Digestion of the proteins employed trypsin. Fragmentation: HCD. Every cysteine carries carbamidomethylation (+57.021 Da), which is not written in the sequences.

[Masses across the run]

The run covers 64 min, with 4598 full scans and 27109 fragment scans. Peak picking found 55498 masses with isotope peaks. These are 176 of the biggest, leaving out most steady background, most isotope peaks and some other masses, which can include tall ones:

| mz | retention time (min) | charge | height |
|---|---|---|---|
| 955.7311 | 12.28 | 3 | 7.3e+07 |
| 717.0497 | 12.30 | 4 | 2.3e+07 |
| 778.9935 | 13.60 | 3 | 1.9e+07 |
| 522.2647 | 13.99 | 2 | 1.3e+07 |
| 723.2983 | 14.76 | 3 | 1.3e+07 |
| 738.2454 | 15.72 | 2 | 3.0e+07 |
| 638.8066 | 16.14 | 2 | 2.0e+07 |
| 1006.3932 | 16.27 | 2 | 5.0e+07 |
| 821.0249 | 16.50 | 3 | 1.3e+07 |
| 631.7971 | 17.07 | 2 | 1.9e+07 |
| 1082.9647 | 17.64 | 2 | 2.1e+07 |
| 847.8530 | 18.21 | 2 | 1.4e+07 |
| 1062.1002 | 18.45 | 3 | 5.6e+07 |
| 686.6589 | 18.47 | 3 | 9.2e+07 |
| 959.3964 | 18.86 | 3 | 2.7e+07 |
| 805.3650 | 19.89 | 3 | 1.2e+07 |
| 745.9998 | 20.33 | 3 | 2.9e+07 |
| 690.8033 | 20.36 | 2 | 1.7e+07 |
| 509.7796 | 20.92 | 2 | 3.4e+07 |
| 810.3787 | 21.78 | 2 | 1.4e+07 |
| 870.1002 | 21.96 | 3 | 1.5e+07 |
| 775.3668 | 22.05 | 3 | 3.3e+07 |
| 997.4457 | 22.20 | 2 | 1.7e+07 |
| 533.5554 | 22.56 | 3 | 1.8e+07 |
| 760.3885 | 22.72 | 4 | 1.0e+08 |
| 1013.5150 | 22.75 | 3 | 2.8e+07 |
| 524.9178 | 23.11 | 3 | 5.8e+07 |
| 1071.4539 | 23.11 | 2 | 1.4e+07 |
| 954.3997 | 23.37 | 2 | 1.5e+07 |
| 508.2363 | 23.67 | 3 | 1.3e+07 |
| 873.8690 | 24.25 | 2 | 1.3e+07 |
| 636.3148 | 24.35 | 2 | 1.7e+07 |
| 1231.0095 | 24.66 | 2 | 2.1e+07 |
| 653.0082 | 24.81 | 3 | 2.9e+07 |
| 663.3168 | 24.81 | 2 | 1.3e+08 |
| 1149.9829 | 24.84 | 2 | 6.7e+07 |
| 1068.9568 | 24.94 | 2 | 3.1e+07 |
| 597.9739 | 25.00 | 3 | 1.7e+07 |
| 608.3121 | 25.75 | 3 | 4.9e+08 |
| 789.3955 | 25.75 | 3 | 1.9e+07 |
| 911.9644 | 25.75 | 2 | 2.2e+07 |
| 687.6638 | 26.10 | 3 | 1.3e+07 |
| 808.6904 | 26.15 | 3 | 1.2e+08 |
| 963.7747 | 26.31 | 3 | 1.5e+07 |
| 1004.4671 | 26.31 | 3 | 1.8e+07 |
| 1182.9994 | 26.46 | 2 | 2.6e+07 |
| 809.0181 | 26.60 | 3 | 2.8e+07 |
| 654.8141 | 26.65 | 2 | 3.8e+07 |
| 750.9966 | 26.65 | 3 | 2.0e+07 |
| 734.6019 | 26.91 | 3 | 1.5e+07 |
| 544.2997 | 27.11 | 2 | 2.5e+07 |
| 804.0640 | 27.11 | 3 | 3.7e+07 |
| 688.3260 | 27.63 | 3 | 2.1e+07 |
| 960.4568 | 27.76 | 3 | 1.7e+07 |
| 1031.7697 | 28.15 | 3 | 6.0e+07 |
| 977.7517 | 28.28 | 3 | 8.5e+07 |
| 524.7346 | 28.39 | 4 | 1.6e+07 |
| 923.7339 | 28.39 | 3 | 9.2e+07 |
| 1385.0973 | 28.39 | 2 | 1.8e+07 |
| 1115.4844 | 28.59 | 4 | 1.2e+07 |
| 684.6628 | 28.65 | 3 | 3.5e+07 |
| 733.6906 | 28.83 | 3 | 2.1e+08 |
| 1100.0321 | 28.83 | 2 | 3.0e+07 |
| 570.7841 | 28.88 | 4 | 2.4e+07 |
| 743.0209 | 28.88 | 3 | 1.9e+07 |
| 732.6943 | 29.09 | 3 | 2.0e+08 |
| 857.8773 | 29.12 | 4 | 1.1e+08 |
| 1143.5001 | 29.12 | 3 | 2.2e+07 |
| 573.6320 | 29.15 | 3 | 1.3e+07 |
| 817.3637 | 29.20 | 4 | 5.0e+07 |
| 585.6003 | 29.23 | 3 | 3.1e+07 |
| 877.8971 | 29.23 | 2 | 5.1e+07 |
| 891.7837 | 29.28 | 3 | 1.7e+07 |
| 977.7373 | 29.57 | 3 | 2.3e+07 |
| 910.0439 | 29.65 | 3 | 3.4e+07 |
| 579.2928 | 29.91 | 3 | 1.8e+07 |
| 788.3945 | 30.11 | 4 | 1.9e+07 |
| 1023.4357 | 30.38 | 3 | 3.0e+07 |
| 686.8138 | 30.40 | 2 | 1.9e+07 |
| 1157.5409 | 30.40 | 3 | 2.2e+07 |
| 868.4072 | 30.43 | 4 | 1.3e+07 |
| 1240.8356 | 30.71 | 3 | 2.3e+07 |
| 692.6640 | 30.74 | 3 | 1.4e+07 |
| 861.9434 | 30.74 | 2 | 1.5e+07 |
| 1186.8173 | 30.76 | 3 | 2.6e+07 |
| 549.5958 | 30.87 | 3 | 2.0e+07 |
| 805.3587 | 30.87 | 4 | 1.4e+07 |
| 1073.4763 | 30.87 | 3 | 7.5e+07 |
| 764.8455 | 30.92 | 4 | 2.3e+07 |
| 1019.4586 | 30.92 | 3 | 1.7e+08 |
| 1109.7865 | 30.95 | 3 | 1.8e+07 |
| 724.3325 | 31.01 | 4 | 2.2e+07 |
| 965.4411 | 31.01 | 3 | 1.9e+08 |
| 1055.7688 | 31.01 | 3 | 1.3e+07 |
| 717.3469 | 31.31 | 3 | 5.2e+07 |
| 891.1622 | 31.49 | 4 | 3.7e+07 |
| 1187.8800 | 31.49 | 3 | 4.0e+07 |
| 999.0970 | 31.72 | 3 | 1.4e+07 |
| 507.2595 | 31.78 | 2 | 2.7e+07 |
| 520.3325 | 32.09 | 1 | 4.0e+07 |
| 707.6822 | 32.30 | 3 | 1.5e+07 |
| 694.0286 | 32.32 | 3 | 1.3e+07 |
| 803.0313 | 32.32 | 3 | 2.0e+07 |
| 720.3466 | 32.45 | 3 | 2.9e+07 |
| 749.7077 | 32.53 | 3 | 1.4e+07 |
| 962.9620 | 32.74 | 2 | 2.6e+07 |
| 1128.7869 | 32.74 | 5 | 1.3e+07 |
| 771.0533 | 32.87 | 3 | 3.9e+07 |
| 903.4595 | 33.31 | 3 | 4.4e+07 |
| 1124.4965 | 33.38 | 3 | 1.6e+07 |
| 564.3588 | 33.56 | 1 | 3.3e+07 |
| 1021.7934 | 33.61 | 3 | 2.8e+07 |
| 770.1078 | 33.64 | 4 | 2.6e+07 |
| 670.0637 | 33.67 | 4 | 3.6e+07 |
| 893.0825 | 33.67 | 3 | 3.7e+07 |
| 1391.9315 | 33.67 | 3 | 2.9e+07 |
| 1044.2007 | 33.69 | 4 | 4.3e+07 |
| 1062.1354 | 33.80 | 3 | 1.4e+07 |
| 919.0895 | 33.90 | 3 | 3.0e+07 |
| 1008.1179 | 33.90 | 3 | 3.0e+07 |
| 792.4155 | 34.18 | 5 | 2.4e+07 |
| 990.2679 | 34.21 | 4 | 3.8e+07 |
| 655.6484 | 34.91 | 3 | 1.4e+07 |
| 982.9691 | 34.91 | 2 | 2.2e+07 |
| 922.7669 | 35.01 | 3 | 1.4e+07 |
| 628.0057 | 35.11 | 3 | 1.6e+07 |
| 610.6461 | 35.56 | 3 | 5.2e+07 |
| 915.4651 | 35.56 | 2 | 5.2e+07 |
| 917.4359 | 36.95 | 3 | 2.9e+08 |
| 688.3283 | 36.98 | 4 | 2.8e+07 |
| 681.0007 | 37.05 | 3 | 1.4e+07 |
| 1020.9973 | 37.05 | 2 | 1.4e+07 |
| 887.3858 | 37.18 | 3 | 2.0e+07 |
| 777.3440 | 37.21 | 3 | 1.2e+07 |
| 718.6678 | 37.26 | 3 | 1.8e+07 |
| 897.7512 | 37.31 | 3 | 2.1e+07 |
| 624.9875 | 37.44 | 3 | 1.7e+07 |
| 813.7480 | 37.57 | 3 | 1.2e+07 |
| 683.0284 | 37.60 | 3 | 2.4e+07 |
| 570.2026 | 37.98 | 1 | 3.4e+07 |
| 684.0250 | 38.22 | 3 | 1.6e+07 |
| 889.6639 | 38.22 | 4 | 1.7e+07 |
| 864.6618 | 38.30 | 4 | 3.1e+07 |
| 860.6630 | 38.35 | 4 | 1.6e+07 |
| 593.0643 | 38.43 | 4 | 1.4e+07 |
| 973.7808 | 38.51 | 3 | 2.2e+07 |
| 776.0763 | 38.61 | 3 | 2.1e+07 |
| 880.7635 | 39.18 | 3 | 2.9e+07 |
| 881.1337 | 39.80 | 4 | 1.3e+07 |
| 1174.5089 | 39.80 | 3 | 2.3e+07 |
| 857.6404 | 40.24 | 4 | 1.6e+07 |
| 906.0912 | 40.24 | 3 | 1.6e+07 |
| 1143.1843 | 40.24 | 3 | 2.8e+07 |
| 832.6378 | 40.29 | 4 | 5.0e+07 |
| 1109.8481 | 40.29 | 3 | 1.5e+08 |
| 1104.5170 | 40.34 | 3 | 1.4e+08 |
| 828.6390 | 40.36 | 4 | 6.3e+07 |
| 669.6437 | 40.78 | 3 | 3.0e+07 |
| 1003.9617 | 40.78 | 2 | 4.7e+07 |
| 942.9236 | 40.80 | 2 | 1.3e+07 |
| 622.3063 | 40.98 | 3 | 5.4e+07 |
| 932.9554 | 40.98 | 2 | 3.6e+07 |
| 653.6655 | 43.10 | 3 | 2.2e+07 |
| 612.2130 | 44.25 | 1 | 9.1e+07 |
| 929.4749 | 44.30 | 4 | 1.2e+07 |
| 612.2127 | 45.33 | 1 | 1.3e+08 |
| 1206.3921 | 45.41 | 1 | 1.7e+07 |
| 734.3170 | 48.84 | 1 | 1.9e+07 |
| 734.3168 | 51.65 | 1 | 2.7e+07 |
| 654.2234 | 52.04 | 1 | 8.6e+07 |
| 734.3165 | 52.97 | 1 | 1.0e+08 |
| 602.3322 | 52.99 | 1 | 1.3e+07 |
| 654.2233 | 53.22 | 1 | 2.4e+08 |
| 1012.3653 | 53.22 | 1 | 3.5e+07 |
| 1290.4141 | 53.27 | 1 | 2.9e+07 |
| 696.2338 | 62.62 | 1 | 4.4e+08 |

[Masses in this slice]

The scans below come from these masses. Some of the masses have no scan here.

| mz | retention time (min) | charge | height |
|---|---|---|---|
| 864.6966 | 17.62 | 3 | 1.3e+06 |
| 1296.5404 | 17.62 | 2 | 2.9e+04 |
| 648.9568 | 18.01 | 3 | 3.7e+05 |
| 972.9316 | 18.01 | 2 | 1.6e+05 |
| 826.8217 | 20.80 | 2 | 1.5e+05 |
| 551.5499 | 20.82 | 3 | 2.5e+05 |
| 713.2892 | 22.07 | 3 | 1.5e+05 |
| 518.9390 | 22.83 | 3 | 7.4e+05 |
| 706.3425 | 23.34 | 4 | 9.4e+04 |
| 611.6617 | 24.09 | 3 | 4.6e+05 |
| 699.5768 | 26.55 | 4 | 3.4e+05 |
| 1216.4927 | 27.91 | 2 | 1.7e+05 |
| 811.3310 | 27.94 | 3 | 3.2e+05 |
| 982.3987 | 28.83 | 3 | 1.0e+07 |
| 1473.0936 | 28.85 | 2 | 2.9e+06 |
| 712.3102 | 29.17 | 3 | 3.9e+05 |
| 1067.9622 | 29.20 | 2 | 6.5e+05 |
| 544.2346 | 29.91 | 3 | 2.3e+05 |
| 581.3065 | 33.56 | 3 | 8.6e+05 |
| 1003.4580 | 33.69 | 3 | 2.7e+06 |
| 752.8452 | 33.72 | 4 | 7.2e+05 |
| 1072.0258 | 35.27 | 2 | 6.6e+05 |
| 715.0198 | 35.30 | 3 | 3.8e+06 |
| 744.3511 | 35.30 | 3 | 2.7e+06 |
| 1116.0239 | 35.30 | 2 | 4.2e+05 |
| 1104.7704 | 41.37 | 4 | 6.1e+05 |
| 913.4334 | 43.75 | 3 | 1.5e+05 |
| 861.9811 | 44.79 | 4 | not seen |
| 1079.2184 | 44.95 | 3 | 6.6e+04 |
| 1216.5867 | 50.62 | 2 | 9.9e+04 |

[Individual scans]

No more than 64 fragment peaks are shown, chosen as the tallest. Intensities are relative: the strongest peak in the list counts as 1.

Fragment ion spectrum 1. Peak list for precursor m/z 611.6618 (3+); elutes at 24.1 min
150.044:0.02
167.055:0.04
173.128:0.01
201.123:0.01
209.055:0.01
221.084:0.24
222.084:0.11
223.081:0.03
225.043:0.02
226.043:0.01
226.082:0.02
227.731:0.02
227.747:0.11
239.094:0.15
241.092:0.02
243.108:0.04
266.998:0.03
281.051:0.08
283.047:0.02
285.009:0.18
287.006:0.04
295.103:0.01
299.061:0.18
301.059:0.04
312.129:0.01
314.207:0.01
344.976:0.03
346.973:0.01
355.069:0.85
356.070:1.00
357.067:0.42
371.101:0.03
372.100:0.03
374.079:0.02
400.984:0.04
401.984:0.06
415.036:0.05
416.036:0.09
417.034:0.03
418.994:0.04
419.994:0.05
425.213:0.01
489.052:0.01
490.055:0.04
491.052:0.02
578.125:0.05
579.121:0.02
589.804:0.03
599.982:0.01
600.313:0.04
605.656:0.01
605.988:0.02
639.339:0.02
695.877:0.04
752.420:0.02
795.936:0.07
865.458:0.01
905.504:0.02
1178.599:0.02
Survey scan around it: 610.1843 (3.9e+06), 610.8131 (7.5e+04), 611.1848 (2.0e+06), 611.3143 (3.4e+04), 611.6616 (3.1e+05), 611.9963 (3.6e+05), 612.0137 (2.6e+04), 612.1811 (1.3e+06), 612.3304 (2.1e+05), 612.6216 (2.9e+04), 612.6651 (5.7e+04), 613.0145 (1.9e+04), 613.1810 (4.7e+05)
Explained peaks:
mz,ion
905.504,y10
1178.599,y13 +SGE
589.804,y13++
639.339,y14++ +V
695.877,y15++ +I
752.420,y16++ +I
795.936,y17++ +S
243.108,b2 +NQ
201.123,y2-NH3
226.082,b2-NH3
312.129,b3-H2O
425.213,b4-H2O
605.656,p-H2O+++
605.988,p-NH3+++
Ranking:
1) NQSIIVSGESGAGKTVSAK 0.90

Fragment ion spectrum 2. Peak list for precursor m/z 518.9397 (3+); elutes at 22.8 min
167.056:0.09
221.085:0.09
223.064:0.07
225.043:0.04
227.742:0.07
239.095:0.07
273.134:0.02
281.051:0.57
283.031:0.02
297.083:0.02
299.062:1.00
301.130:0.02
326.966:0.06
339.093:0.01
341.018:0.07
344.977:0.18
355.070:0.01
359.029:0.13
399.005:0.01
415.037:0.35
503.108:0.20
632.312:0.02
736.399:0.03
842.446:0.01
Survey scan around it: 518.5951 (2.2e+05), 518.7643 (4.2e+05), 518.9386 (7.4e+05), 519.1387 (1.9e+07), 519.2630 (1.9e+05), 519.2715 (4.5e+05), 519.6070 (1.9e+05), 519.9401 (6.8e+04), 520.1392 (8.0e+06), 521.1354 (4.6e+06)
Explained peaks:
mz,ion
632.312,y5
842.446,y7 +PL
Ranking:
1) QQSLQQPLSQNQR 0.60
2) something else 0.40

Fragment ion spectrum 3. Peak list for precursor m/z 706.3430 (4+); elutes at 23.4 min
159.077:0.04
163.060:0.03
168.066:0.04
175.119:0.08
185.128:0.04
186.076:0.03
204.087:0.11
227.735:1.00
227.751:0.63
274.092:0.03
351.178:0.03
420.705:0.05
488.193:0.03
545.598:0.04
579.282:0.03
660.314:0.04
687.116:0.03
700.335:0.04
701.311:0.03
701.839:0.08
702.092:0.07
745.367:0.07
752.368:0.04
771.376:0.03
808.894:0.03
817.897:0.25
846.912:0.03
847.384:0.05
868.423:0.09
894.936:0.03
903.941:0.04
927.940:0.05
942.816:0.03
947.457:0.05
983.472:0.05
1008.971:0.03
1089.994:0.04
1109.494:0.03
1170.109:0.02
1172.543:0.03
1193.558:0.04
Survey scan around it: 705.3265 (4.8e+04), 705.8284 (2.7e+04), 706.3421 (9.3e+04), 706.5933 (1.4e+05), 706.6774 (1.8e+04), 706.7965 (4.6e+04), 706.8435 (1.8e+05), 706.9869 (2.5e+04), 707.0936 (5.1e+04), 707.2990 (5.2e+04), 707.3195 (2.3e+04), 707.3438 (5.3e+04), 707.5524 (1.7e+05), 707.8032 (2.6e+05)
Explained peaks:
mz,ion
175.119,y1 +R
745.367,y7
1193.558,y11
817.897,y15++
545.598,y15+++
868.423,y16++ +T
579.282,y16+++
903.941,y17++ +A
947.457,y18++ +S
660.314,y25++++
185.128,b2 +LA
700.335,b6
771.376,b7 +A
808.894,y15-H2O++
894.936,y17-H2O++
701.839,p-H2O++++
702.092,p-NH3++++
488.193,int(CQQA)
Ranking:
1) LAVCQQASASATPTSRPYSTGSTSTHR 0.90

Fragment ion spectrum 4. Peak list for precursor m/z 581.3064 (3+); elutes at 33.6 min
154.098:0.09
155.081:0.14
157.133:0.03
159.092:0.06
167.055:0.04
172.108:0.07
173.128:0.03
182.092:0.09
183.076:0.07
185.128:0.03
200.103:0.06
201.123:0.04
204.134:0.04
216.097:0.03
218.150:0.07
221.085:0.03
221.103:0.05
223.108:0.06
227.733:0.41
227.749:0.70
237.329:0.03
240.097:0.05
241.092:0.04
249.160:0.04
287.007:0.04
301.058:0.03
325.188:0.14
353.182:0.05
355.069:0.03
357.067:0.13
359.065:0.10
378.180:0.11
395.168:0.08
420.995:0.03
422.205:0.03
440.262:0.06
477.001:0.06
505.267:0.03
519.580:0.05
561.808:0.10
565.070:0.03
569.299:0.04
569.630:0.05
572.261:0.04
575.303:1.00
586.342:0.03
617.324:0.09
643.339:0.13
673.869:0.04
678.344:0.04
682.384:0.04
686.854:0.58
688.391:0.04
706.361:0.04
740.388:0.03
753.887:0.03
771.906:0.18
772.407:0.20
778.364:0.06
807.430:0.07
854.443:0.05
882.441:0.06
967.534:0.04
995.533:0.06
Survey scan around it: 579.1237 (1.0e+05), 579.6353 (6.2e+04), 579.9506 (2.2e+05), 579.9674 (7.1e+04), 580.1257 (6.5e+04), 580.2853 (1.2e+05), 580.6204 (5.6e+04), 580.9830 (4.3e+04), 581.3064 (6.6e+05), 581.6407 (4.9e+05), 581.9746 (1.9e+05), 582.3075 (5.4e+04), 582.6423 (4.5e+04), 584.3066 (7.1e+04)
Explained peaks:
mz,ion
218.150,y2 +AK
378.180,y3 +C
706.361,y6 +SQI
505.267,y8++ +RF
561.808,y9++ +I
643.339,y10++ +Y
686.854,y11++ +S
771.906,y13++ +GL
807.430,y14++ +A
200.103,b2 +QA
201.123,y2-NH3
678.344,y11-NH3++
182.092,b2-H2O
183.076,b2-NH3
240.097,b3-NH3
353.182,b4-NH3
617.324,b11-H2O++
673.869,b12-H2O++
753.887,b13-H2O++
172.108,a2
575.303,p-H2O+++
216.097,int(SQ)
772.407,y13++ isotope
Ranking:
1) QAGLSYIRFSQICAK 0.99

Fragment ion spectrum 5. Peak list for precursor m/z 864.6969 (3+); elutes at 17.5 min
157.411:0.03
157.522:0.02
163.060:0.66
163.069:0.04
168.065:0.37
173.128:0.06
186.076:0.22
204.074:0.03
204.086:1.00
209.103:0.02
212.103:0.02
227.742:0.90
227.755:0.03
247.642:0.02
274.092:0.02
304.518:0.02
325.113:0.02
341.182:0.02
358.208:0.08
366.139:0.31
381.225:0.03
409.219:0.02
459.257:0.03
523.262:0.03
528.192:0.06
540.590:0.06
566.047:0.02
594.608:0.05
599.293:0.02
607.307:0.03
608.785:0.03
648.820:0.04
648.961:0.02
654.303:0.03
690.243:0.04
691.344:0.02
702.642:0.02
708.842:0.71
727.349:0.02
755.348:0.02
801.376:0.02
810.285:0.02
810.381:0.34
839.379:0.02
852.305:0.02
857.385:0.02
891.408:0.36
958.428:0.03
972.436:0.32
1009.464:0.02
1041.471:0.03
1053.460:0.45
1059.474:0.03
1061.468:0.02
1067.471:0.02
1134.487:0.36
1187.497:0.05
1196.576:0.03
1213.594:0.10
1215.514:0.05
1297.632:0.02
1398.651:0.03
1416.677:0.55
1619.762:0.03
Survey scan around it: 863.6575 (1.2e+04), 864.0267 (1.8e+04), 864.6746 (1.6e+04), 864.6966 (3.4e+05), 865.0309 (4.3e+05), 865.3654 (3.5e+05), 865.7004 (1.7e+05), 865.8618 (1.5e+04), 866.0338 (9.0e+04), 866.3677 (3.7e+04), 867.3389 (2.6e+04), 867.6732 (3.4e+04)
Explained peaks:
mz,ion
358.208,y3 +PNK
459.257,y4 +T
691.344,y6 +MT
409.219,b4
523.262,b5 +N
654.303,b6 +M
755.348,b7 +T
341.182,y3-NH3
839.379,b8-NH3
173.128,a2
381.225,a4
168.065,HexNAc-2H2O oxonium
186.076,HexNAc-H2O oxonium
204.086,HexNAc oxonium
366.139,HexHexNAc oxonium
528.192,Hex2HexNAc oxonium
540.590,Y2+++
594.608,Y3+++
607.307,Y0++
702.642,Y5+++
708.842,Y1++
810.381,Y2++
891.408,Y3++
972.436,Y4++
1053.460,Y5++
1213.594,Y0
1416.677,Y1
1619.762,Y2
209.103,int(AH)
212.103,int(PN)
Ranking:
1) SIAHN[Glycan:HexNAc2Hex6]MTTPNK 0.90

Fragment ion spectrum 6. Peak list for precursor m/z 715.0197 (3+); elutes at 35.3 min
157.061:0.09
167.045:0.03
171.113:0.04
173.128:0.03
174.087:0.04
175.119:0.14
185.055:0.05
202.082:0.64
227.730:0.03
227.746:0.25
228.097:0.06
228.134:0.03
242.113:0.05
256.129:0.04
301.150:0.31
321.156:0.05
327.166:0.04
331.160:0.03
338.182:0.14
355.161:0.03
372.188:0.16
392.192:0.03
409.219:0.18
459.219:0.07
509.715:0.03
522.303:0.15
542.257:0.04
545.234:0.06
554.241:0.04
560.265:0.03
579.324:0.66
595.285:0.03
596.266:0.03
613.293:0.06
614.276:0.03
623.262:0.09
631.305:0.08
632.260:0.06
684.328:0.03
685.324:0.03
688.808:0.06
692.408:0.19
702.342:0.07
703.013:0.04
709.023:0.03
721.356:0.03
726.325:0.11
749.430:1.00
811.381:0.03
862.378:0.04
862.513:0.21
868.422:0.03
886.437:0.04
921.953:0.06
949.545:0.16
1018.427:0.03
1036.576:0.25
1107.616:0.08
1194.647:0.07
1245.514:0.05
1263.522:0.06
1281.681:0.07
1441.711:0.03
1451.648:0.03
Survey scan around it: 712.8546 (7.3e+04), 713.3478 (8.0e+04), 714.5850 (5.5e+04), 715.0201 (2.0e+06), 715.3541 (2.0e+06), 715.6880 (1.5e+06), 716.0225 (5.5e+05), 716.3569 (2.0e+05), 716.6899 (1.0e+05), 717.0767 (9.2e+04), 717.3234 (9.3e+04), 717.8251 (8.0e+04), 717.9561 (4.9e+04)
Explained peaks:
mz,ion
175.119,y1 +R
338.182,y2 +Y
409.219,y3 +A
522.303,y4 +L
579.324,y5 +G
692.408,y6 +L
749.430,y7 +G
862.513,y8 +L
949.545,y9 +S
1036.576,y10 +S
1107.616,y11 +A
1194.647,y12 +S
1281.681,y13 +S
1441.711,y14 +C
721.356,y14++
886.437,y18++
921.953,y19++ +A
202.082,b2 +SN
301.150,b3 +V
372.188,b4 +A
459.219,b5 +S
560.265,b6 +T
631.305,b7 +A
702.342,b8 +A
862.378,b9 +C
1451.648,b16
321.156,y2-NH3
392.192,y3-NH3
185.055,b2-NH3
355.161,b4-NH3
542.257,b6-H2O
613.293,b7-H2O
614.276,b7-NH3
684.328,b8-H2O
1018.427,b11-H2O
1263.522,b14-H2O
174.087,a2
709.023,p-H2O+++
171.113,int(VA)
228.134,int(GLG)
331.160,int(ASTA)
Ranking:
1) SNVASTAACSSASSLGLGLAYR 0.99

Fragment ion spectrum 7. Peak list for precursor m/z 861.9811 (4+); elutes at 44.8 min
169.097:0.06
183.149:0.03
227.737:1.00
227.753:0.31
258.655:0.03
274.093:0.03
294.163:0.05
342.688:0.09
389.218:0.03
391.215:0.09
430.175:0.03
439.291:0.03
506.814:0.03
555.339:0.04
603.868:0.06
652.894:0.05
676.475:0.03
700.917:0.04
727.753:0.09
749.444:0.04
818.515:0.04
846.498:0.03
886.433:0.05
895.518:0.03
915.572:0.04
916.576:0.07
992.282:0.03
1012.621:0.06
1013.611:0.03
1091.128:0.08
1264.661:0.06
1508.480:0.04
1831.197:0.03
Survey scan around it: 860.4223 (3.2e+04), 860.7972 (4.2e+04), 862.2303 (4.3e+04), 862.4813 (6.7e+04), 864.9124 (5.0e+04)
Explained peaks:
mz,ion
818.515,y8
915.572,y9 +P
1012.621,y10 +P
506.814,y10++
555.339,y11++ +P
603.868,y12++ +P
700.917,y14++ +PP
749.444,y15++ +P
846.498,y17++ +PP
1091.128,y22++
886.433,b8
1264.661,b12
430.175,b4-H2O
389.218,int(PPPP)
Ranking:
1) CSVTIDPLPAPLPPTPPPPPPPPPPPPPPLPVAK 0.90

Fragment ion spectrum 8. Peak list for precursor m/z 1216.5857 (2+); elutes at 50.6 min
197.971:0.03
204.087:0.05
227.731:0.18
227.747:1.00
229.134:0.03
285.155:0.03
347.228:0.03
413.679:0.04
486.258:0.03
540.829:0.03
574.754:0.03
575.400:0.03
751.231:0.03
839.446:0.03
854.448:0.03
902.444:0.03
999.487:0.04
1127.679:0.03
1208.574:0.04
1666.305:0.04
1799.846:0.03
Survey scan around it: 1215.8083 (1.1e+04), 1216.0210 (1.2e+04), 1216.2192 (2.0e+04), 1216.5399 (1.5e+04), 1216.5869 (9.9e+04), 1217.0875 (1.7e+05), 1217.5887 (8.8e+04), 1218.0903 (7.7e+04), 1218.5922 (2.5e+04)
Explained peaks:
mz,ion
347.228,y3 +SLK
839.446,y7
999.487,y8 +C
285.155,b3 +VNA
Ranking:
1) VNAEGSVDTVFSQVCTYLDSLK 0.60
2) something else 0.40

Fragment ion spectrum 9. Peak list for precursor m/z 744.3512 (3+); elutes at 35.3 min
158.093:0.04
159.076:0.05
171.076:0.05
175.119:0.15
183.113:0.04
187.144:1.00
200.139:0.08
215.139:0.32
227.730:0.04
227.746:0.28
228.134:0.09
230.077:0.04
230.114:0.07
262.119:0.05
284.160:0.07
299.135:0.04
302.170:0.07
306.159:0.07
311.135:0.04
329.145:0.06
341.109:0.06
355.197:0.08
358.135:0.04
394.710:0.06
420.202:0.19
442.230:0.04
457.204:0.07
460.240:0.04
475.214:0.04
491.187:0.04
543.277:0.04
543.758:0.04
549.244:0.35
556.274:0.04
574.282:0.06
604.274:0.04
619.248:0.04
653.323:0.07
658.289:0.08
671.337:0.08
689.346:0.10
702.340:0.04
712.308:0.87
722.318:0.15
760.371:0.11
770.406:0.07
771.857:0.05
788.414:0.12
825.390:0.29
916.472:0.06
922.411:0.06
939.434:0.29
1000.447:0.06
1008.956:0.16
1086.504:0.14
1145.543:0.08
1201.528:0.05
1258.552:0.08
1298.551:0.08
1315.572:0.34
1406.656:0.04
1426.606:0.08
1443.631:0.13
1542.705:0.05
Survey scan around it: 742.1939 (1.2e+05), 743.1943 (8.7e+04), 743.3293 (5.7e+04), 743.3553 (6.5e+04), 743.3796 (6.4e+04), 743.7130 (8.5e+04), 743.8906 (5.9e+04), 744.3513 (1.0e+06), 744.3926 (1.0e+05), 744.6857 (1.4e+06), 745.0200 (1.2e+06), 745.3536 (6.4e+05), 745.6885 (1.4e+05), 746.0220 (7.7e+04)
Explained peaks:
mz,ion
175.119,y1 +R
306.159,y2 +M
420.202,y3 +N
549.244,y4 +E
712.308,y5 +Y
825.390,y6 +L
939.434,y7 +N
1086.504,y8 +F
543.758,y8++
1201.528,y9 +D
1258.552,y10 +G
1315.572,y11 +G
658.289,y11++
1443.631,y12 +Q
722.318,y12++
1542.705,y13 +V
771.857,y13++
1008.956,y18++
215.139,b2 +TI
302.170,b3 +S
460.240,b5 +AS
689.346,b7 +TQ
788.414,b8 +V
916.472,b9 +Q
1145.543,b12 +GGD
1406.656,b14 +FN
158.093,y1-NH3
922.411,y7-NH3
1298.551,y11-NH3
1426.606,y12-NH3
1000.447,y18-NH3++
284.160,b3-H2O
355.197,b4-H2O
442.230,b5-H2O
543.277,b6-H2O
671.337,b7-H2O
770.406,b8-H2O
187.144,a2
159.076,int(SA)
200.139,int(QV-CO)
228.134,int(QV)
230.077,int(GGD)
230.114,int(TQ)
262.119,int(FN)
358.135,int(QGGD)
Ranking:
1) TISASTQVQGGDFNLYENMR 0.99

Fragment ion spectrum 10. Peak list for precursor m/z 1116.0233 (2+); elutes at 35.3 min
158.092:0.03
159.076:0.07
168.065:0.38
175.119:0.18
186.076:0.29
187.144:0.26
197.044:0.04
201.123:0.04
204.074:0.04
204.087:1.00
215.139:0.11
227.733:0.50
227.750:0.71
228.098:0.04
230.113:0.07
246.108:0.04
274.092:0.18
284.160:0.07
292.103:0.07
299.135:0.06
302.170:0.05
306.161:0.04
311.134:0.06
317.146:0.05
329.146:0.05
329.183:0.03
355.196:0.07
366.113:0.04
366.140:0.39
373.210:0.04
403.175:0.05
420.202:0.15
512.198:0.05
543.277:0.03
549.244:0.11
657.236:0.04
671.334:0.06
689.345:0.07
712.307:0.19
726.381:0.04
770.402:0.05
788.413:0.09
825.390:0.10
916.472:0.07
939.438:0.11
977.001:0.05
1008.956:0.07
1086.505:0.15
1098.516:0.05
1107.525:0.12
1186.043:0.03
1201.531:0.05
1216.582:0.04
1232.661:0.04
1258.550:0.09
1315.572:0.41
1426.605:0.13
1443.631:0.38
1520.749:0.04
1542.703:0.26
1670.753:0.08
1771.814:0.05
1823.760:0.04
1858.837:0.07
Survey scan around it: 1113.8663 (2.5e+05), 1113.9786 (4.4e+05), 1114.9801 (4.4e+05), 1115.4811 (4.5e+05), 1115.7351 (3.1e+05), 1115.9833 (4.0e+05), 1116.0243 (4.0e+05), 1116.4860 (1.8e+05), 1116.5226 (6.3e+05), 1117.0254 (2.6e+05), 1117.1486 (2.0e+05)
The same neutral mass as scan 9, at another charge and at about the same time. Shared peaks include scan 9's y7, y8, y9, y10, y11, y12, y13 and y18++.
Explained peaks:
mz,ion
175.119,y1 +R
306.161,y2 +M
420.202,y3 +N
549.244,y4 +E
712.307,y5 +Y
825.390,y6 +L
939.438,y7 +N
1086.505,y8 +F
1201.531,y9 +D
1258.550,y10 +G
1315.572,y11 +G
1443.631,y12 +Q
1542.703,y13 +V
1670.753,y14 +Q
1771.814,y15 +T
1858.837,y16 +S
1008.956,y18++ +SA
215.139,b2 +TI
302.170,b3 +S
373.210,b4 +A
689.345,b7 +STQ
788.413,b8 +V
916.472,b9 +Q
158.092,y1-NH3
403.175,y3-NH3
1426.605,y12-NH3
284.160,b3-H2O
355.196,b4-H2O
543.277,b6-H2O
671.334,b7-H2O
770.402,b8-H2O
187.144,a2
159.076,int(SA)
201.123,int(IS)
228.098,int(SAS-H2O)
230.113,int(TQ)
246.108,int(SAS)
299.135,int(STQ-H2O)
317.146,int(STQ)
329.183,int(TQV)
Ranking:
1) TISASTQVQGGDFNLYENMR 0.99

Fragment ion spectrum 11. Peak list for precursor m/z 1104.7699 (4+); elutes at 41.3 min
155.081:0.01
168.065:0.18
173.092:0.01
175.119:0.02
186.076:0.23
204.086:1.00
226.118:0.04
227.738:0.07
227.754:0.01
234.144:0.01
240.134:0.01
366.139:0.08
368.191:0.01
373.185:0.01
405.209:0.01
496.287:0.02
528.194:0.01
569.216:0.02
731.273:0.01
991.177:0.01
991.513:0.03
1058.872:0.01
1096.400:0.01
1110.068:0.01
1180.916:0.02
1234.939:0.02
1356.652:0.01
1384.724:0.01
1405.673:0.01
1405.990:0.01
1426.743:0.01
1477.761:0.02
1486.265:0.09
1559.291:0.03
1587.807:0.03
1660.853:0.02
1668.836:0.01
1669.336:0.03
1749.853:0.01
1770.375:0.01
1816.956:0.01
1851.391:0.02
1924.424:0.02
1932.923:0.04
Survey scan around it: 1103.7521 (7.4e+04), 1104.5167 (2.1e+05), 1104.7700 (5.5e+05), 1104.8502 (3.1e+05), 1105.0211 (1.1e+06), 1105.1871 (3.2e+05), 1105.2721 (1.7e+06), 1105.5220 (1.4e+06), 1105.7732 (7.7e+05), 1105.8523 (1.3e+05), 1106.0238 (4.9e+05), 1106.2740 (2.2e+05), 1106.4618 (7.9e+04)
Explained peaks: no ion series assigned
Ranking: unidentified

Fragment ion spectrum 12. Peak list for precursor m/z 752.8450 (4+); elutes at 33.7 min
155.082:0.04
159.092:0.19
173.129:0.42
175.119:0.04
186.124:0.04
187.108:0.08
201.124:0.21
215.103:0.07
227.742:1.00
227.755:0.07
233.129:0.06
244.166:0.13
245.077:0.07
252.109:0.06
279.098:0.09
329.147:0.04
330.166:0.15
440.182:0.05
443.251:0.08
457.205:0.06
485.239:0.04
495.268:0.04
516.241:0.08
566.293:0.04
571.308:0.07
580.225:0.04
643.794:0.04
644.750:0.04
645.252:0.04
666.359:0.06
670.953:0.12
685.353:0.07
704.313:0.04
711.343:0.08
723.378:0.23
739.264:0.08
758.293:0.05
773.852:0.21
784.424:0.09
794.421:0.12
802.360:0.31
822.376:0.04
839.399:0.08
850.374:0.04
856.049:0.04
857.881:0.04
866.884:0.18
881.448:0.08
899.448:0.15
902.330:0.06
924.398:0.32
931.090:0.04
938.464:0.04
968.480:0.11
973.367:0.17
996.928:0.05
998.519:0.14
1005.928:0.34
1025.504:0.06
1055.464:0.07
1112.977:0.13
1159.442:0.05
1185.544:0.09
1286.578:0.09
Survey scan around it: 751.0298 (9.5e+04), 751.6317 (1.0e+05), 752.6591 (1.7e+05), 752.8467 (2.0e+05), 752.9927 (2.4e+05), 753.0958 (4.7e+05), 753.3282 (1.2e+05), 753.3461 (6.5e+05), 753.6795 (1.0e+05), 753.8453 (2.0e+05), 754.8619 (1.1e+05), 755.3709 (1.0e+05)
Explained peaks:
mz,ion
244.166,y2 +PK
495.268,y4 +NH
711.343,y6 +TD
839.399,y7 +Q
938.464,y8 +V
1025.504,y9 +S
1185.544,y10 +C
1286.578,y11 +T
643.794,y11++
773.852,y13++ +PY
516.241,y13+++
802.360,y14++ +G
866.884,y15++ +E
924.398,y16++ +D
1005.928,y17++ +Y
670.953,y17+++
1055.464,y18++ +V
1112.977,y19++ +D
856.049,y22+++ +QNV
201.124,b2 +SI
330.166,b3 +E
443.251,b4 +I
571.308,b5 +Q
685.353,b6 +N
784.424,b7 +V
899.448,b8 +D
998.519,b9 +V
822.376,y7-NH3
857.881,y15-H2O++
996.928,y17-H2O++
173.129,a2
155.082,int(GP)
187.108,int(SV)
215.103,int(VD)
245.077,int(DE)
252.109,int(NH)
279.098,int(YD)
329.147,int(NVD)
457.205,int(QNVD)
485.239,int(EIQN)
Ranking:
1) SIEIQNVDVYDEGPYTCSVQTDNHPK 0.99

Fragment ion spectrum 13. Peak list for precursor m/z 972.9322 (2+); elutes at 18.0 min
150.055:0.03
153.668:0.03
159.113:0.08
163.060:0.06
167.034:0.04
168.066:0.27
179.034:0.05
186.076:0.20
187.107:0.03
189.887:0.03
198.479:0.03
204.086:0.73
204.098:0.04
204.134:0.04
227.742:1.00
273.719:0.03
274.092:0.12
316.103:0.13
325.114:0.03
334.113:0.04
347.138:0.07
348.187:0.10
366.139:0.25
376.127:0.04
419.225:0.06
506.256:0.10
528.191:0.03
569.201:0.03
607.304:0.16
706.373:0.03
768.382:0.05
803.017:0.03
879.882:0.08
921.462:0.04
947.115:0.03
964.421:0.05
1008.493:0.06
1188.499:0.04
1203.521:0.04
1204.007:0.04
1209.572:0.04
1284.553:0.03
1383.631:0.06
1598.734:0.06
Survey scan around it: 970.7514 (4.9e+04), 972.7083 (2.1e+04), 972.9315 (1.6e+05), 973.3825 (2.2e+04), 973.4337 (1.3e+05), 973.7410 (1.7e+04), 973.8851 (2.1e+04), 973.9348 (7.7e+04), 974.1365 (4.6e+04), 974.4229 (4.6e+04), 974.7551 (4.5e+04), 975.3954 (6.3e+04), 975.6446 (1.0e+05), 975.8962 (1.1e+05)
Explained peaks:
mz,ion
204.134,y2 +GK
348.187,y4 +GS
419.225,y5 +A
506.256,y6 +S
607.304,y7 +T
706.373,y8 +V
921.462,y10 +SQ
1008.493,y11 +S
1209.572,y13 +SN
1383.631,y15 +SS
1598.734,y17 +SQ
879.882,y18++ +C
187.107,b2 +SV
347.138,b3 +C
159.113,a2
964.421,p-NH3++
376.127,int(CSQ)
Ranking:
1) SVCSQSSSNSSQVTSAGSGK 0.99

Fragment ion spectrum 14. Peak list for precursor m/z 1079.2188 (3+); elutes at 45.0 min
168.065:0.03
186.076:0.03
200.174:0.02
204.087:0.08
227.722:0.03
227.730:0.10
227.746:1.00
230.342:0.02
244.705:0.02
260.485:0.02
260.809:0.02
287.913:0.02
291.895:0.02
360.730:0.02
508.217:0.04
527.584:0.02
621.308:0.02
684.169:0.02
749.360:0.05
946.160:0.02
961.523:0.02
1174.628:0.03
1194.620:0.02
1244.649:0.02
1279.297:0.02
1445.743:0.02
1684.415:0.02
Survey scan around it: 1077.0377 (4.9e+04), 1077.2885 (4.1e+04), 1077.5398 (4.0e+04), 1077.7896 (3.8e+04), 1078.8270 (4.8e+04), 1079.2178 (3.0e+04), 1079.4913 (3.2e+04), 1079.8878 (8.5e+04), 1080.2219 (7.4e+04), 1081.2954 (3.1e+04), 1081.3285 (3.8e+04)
Explained peaks:
mz,ion
508.217,y4
621.308,y5 +L
749.360,y7 +GA
961.523,y9 +LV
1174.628,y12 +GGV
1194.620,b24++
Ranking:
1) TLHSQGFSQPSLTTLSAFSAGGVLVGALCNSK 0.60
2) something else 0.40

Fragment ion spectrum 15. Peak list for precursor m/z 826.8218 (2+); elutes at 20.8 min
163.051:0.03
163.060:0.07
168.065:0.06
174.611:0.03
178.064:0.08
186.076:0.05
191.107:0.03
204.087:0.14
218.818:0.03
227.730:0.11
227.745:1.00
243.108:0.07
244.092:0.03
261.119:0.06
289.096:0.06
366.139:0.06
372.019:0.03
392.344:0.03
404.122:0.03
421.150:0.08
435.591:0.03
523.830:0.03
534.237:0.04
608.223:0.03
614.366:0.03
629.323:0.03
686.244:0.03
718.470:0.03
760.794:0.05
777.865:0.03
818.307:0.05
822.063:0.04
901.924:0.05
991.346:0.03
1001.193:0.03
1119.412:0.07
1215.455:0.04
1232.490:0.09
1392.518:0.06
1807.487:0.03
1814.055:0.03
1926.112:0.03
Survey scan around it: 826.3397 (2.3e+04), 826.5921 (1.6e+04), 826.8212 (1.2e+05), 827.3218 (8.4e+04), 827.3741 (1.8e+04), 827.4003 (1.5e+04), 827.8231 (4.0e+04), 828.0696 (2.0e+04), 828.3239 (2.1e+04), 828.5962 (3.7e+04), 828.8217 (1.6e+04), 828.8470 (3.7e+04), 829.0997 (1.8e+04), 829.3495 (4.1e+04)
Explained peaks:
mz,ion
261.119,y2 +QN
421.150,y3 +C
534.237,y4 +L
289.096,b2 +CQ
991.346,b7
1119.412,b8 +Q
1232.490,b9 +L
1392.518,b10 +C
760.794,b11++ +Q
243.108,y2-H2O
244.092,y2-NH3
404.122,y3-NH3
1215.455,b9-NH3
818.307,p-NH3++
Ranking:
1) CQQCHNYQLCQN 0.99

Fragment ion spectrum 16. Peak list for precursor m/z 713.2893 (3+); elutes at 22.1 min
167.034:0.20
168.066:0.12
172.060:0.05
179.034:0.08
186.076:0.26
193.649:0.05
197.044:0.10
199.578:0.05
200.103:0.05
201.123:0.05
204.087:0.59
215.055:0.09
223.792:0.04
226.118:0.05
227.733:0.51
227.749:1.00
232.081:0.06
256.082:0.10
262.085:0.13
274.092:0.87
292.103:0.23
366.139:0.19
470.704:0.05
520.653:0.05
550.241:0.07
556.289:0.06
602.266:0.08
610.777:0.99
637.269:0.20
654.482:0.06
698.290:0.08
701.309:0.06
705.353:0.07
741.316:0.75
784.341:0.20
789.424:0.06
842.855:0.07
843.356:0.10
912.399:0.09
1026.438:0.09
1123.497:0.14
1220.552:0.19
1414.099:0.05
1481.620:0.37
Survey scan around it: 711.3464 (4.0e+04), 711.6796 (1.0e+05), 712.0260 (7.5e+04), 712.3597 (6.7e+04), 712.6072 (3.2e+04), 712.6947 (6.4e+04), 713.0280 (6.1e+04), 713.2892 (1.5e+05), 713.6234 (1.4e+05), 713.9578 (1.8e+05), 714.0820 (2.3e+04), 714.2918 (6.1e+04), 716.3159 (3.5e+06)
Explained peaks:
mz,ion
550.241,y5
637.269,y6 +S
784.341,y7 +F
912.399,y8 +Q
1026.438,y9 +N
1123.497,y10 +P
1220.552,y11 +P
610.777,y11++
262.085,b2 +TC
698.290,b6
602.266,y11-NH3++
168.066,HexNAc-2H2O oxonium
186.076,HexNAc-H2O oxonium
204.087,HexNAc oxonium
274.092,NeuAc-H2O oxonium
292.103,NeuAc oxonium
366.139,HexHexNAc oxonium
741.316,Y0++
842.855,Y1++
1481.620,Y0
843.356,Y1++ isotope
Ranking:
1) TCPPNQFSCASGR with O-linked sugar of composition HexNAc1Hex1NeuAc1 (+656.228 Da); the site is not settled 0.90

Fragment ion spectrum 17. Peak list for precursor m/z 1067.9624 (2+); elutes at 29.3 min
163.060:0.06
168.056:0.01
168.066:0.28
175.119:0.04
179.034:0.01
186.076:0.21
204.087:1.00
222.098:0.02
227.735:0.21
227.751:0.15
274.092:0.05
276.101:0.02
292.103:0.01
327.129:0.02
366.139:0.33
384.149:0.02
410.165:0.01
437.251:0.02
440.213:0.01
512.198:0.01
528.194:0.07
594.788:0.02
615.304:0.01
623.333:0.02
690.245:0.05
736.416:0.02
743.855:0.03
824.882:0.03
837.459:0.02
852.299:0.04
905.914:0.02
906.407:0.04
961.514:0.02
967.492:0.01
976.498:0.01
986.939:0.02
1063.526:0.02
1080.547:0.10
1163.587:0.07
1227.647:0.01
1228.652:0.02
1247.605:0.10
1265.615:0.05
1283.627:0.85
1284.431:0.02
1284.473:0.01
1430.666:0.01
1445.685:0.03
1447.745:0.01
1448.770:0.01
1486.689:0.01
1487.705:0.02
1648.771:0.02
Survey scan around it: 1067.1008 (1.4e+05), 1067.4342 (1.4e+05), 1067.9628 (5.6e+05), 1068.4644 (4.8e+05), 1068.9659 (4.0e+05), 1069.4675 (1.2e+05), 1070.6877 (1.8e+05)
Explained peaks:
mz,ion
175.119,y1 +R
437.251,y3 +YV
623.333,y4 +W
736.416,y5 +I
837.459,y6 +T
327.129,b3-H2O
440.213,b4-H2O
168.066,HexNAc-2H2O oxonium
186.076,HexNAc-H2O oxonium
204.087,HexNAc oxonium
366.139,HexHexNAc oxonium
528.194,Hex2HexNAc oxonium
743.855,Y2++
824.882,Y3++
905.914,Y4++
986.939,Y5++
1080.547,Y0
1283.627,Y1
1648.771,Y3
Ranking:
1) NETIWYVR with an N-glycan of about 1054 Da, composition not settled 0.90

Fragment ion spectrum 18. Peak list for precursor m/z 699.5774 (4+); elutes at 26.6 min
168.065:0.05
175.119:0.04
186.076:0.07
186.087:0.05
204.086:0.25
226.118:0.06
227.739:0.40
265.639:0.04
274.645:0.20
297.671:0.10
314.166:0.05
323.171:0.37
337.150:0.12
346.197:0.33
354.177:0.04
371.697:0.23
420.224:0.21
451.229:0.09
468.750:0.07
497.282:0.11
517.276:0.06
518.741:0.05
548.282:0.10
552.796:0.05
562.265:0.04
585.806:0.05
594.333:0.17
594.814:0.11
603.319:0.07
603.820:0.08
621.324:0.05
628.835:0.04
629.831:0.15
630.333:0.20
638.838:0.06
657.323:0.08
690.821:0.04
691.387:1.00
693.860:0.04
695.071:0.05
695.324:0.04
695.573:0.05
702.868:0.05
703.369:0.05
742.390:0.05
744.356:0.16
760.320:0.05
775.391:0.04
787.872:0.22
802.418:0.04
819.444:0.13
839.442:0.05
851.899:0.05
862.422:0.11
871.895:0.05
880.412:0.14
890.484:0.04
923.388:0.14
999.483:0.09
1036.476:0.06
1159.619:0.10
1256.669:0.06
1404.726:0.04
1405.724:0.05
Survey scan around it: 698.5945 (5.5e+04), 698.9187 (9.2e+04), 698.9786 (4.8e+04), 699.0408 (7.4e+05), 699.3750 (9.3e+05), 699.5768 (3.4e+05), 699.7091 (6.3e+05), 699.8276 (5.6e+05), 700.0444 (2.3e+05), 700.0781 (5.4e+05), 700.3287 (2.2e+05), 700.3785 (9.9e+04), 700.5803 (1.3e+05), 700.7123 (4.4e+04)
Explained peaks:
mz,ion
175.119,y1 +R
775.391,y6
862.422,y7 +S
999.483,y8 +H
657.323,y12++
744.356,y14++ +SS
787.872,y15++ +S
851.899,y16++ +Q
880.412,y17++ +G
760.320,b7
923.388,b8 +Y
1036.476,b9 +I
518.741,b9++
871.895,y17-NH3++
695.071,p-H2O++++
695.324,p-NH3++++
695.573,p-NH3++++ isotope
Ranking:
1) SSPHSTYYIGQSSSGGSIHSTLEQER 0.90
Another precursor seems to contribute: QPQPPPPPPPATAQPPPGAPR, 3+, precursor 699.04. Ions: b2 226.118, b3 354.177, b4 451.229, y5 497.282, b5 548.282, y6 594.333, y7 691.387, b7 742.390, y8 819.444, b8 839.442, y9 890.484, y12 1159.619, y13 1256.669, b14 1404.726

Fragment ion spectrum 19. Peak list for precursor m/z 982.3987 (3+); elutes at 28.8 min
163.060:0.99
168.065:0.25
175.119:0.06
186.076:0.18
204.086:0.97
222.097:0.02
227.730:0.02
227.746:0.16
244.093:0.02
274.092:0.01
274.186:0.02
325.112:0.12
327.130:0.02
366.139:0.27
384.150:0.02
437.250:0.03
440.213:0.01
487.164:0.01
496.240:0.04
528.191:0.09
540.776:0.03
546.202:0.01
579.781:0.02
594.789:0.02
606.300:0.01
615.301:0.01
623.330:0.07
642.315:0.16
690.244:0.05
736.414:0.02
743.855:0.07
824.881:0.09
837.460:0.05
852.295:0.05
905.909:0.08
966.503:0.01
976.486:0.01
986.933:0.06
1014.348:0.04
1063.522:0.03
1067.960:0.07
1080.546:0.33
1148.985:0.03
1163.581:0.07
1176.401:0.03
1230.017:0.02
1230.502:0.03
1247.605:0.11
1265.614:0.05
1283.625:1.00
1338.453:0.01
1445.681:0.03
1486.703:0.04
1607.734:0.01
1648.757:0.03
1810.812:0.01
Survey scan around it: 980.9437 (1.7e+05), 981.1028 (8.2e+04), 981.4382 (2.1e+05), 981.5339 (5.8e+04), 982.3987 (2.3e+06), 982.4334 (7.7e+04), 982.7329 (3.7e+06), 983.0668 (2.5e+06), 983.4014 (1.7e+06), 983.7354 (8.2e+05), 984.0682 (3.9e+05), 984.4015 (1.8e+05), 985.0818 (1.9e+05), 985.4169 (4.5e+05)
Explained peaks:
mz,ion
175.119,y1 +R
274.186,y2 +V
437.250,y3 +Y
623.330,y4 +W
736.414,y5 +I
837.460,y6 +T
966.503,y7 +E
244.093,b2 +NE
606.300,y4-NH3
327.130,b3-H2O
440.213,b4-H2O
168.065,HexNAc-2H2O oxonium
186.076,HexNAc-H2O oxonium
204.086,HexNAc oxonium
366.139,HexHexNAc oxonium
496.240,Y2+++
528.191,Hex2HexNAc oxonium
540.776,Y0++
642.315,Y1++
743.855,Y2++
824.881,Y3++
905.909,Y4++
986.933,Y5++
1080.546,Y0
1283.625,Y1
1486.703,Y2
1648.757,Y3
1810.812,Y4
Ranking:
1) N[Glycan:HexNAc2Hex9]ETIWYVR 0.90

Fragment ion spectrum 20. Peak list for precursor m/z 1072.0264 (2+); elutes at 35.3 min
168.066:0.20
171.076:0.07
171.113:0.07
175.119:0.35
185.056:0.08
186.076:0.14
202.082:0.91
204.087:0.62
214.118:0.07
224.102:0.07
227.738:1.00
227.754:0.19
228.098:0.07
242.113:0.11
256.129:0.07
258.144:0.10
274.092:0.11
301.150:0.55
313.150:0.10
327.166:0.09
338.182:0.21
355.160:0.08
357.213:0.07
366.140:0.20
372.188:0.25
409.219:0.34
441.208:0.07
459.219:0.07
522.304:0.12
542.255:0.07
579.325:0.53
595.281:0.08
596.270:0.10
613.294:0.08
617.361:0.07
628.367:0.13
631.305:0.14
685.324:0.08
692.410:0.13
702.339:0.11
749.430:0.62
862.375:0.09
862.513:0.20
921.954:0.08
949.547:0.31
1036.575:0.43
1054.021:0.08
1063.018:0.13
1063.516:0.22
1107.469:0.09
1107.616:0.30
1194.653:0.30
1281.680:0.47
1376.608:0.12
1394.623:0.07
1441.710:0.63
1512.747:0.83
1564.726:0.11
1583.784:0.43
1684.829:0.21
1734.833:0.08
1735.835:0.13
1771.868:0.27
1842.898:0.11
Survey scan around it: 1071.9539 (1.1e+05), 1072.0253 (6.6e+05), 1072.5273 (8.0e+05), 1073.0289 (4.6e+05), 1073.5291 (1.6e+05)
The same neutral mass as scan 6, in a different charge state and at about the same time. Shared peaks include scan 6's y8, y9, y10, y11, y12, y13, y14 and y19++.
Explained peaks:
mz,ion
175.119,y1 +R
338.182,y2 +Y
409.219,y3 +A
522.304,y4 +L
579.325,y5 +G
692.410,y6 +L
749.430,y7 +G
862.513,y8 +L
949.547,y9 +S
1036.575,y10 +S
1107.616,y11 +A
1194.653,y12 +S
1281.680,y13 +S
1441.710,y14 +C
1512.747,y15 +A
1583.784,y16 +A
1684.829,y17 +T
1771.868,y18 +S
1842.898,y19 +A
921.954,y19++
202.082,b2 +SN
301.150,b3 +V
372.188,b4 +A
459.219,b5 +S
631.305,b7 +TA
702.339,b8 +A
862.375,b9 +C
1107.469,b12 +SSA
1394.623,b15 +SSL
1564.726,b17 +GL
1734.833,b19 +GL
185.056,b2-NH3
355.160,b4-NH3
441.208,b5-H2O
542.255,b6-H2O
613.294,b7-H2O
1376.608,b15-H2O
1063.018,p-H2O++
1063.516,p-NH3++
171.113,int(VA)
214.118,int(NV)
258.144,int(VAS)
1735.835,b19 isotope
Ranking:
1) SNVASTAACSSASSLGLGLAYR 0.99

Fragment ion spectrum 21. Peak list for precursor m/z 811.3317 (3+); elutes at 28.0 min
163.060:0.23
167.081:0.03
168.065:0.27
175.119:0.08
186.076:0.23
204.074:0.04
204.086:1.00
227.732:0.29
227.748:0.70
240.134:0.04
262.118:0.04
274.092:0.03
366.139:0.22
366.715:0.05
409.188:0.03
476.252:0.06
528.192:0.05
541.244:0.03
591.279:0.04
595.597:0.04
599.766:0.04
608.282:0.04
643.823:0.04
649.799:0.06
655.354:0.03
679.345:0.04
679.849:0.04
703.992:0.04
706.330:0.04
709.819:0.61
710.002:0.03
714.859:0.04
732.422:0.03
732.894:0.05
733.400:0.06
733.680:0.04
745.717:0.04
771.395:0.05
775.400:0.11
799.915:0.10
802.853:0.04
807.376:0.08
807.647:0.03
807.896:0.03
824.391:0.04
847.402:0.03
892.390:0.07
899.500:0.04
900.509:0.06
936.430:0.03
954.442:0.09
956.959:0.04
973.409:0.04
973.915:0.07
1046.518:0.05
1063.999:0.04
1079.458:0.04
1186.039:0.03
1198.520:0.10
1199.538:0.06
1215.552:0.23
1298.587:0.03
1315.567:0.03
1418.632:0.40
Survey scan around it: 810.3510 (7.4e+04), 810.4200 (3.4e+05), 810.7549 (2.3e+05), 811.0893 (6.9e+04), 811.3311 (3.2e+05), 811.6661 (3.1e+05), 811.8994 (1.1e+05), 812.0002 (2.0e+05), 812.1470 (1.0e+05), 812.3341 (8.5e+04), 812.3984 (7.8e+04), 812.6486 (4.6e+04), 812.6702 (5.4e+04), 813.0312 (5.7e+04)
Explained peaks:
mz,ion
175.119,y1 +R
706.330,y6
807.376,y7 +T
954.442,y8 +F
262.118,b2 +FN
409.188,b3 +F
936.430,y8-H2O
168.065,HexNAc-2H2O oxonium
186.076,HexNAc-H2O oxonium
204.086,HexNAc oxonium
366.139,HexHexNAc oxonium
528.192,Hex2HexNAc oxonium
541.244,Y2+++
608.282,Y0++
709.819,Y1++
892.390,Y3++
973.409,Y4++
1215.552,Y0
1418.632,Y1
973.915,Y4++ isotope
Ranking:
1) FN[Glycan:HexNAc2Hex5]FTNCASVR 0.90

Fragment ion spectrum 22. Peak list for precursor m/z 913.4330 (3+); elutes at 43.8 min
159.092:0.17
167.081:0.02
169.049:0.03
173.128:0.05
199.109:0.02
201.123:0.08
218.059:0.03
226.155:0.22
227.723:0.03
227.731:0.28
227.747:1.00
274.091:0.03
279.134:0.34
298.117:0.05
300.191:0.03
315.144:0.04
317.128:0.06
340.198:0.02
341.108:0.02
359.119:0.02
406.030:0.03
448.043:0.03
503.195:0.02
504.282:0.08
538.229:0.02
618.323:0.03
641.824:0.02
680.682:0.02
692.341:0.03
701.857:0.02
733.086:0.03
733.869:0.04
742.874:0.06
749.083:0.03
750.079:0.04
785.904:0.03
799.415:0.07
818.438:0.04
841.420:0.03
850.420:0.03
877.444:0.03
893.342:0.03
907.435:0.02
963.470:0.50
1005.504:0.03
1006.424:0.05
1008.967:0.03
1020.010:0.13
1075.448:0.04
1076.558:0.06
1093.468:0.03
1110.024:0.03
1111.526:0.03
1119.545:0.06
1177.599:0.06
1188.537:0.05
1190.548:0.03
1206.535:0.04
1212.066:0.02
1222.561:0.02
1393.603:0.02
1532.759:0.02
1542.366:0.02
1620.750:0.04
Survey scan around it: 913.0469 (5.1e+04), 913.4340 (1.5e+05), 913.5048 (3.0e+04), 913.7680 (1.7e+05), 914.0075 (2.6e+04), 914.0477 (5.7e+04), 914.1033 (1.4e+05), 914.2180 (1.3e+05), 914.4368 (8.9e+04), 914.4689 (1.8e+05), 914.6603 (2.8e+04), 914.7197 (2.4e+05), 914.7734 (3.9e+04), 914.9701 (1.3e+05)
Explained peaks:
mz,ion
279.134,y2 +PY
504.282,y4 +PK
618.323,y5 +N
877.444,y8 +TAS
1005.504,y9 +Q
1119.545,y10 +N
1532.759,y13 +WQV
218.059,b2 +CG
317.128,b3 +V
503.195,b5 +AD
893.342,b9
1006.424,b10 +L
1093.468,b11 +S
1206.535,b12 +I
1110.024,y20-NH3++
1075.448,b11-H2O
1188.537,b12-H2O
907.435,p-H2O+++
340.198,int(NPK)
359.119,int(DGEG)
159.092,imm. W
Ranking:
1) CGVADGEGFLSIWQVNQTASNPKPY 0.99

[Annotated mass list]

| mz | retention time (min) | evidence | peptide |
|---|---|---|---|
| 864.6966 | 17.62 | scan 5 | SIAHN[Glycan:HexNAc2Hex6]MTTPNK |
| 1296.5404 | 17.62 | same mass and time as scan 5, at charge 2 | SIAHN[Glycan:HexNAc2Hex6]MTTPNK |
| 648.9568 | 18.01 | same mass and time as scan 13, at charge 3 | SVCSQSSSNSSQVTSAGSGK |
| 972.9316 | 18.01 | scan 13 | SVCSQSSSNSSQVTSAGSGK |
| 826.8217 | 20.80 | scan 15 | CQQCHNYQLCQN |
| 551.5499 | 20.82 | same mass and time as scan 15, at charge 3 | CQQCHNYQLCQN |
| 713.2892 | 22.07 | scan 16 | TCPPNQFSCASGR, carrying O-linked sugar of composition HexNAc1Hex1NeuAc1 (+656.228 Da) at an undetermined site |
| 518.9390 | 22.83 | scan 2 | QQSLQQPLSQNQR (uncertain) |
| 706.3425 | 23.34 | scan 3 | LAVCQQASASATPTSRPYSTGSTSTHR |
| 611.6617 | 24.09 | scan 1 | NQSIIVSGESGAGKTVSAK |
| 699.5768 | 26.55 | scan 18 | SSPHSTYYIGQSSSGGSIHSTLEQER |
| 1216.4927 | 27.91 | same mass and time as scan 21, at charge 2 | FN[Glycan:HexNAc2Hex5]FTNCASVR |
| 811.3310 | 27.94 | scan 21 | FN[Glycan:HexNAc2Hex5]FTNCASVR |
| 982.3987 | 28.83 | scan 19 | N[Glycan:HexNAc2Hex9]ETIWYVR |
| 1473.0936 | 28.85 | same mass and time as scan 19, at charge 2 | N[Glycan:HexNAc2Hex9]ETIWYVR |
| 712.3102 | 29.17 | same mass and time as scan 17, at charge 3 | NETIWYVR, glycosylated (about 1054 Da of glycan, composition uncertain) |
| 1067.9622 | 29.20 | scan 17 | NETIWYVR plus an N-glycan near 1054 Da; its composition is open |
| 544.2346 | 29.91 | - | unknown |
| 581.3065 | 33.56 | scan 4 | QAGLSYIRFSQICAK |
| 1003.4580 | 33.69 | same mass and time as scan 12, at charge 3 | SIEIQNVDVYDEGPYTCSVQTDNHPK |
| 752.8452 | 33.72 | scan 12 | SIEIQNVDVYDEGPYTCSVQTDNHPK |
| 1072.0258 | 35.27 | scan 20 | SNVASTAACSSASSLGLGLAYR |
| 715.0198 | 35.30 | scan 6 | SNVASTAACSSASSLGLGLAYR |
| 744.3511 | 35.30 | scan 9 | TISASTQVQGGDFNLYENMR |
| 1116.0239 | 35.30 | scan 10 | TISASTQVQGGDFNLYENMR |
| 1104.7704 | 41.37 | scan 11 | unknown |
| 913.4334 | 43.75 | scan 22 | CGVADGEGFLSIWQVNQTASNPKPY |
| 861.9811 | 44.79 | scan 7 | CSVTIDPLPAPLPPTPPPPPPPPPPPPPPLPVAK |
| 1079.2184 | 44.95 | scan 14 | TLHSQGFSQPSLTTLSAFSAGGVLVGALCNSK (uncertain) |
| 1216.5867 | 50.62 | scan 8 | VNAEGSVDTVFSQVCTYLDSLK (uncertain) |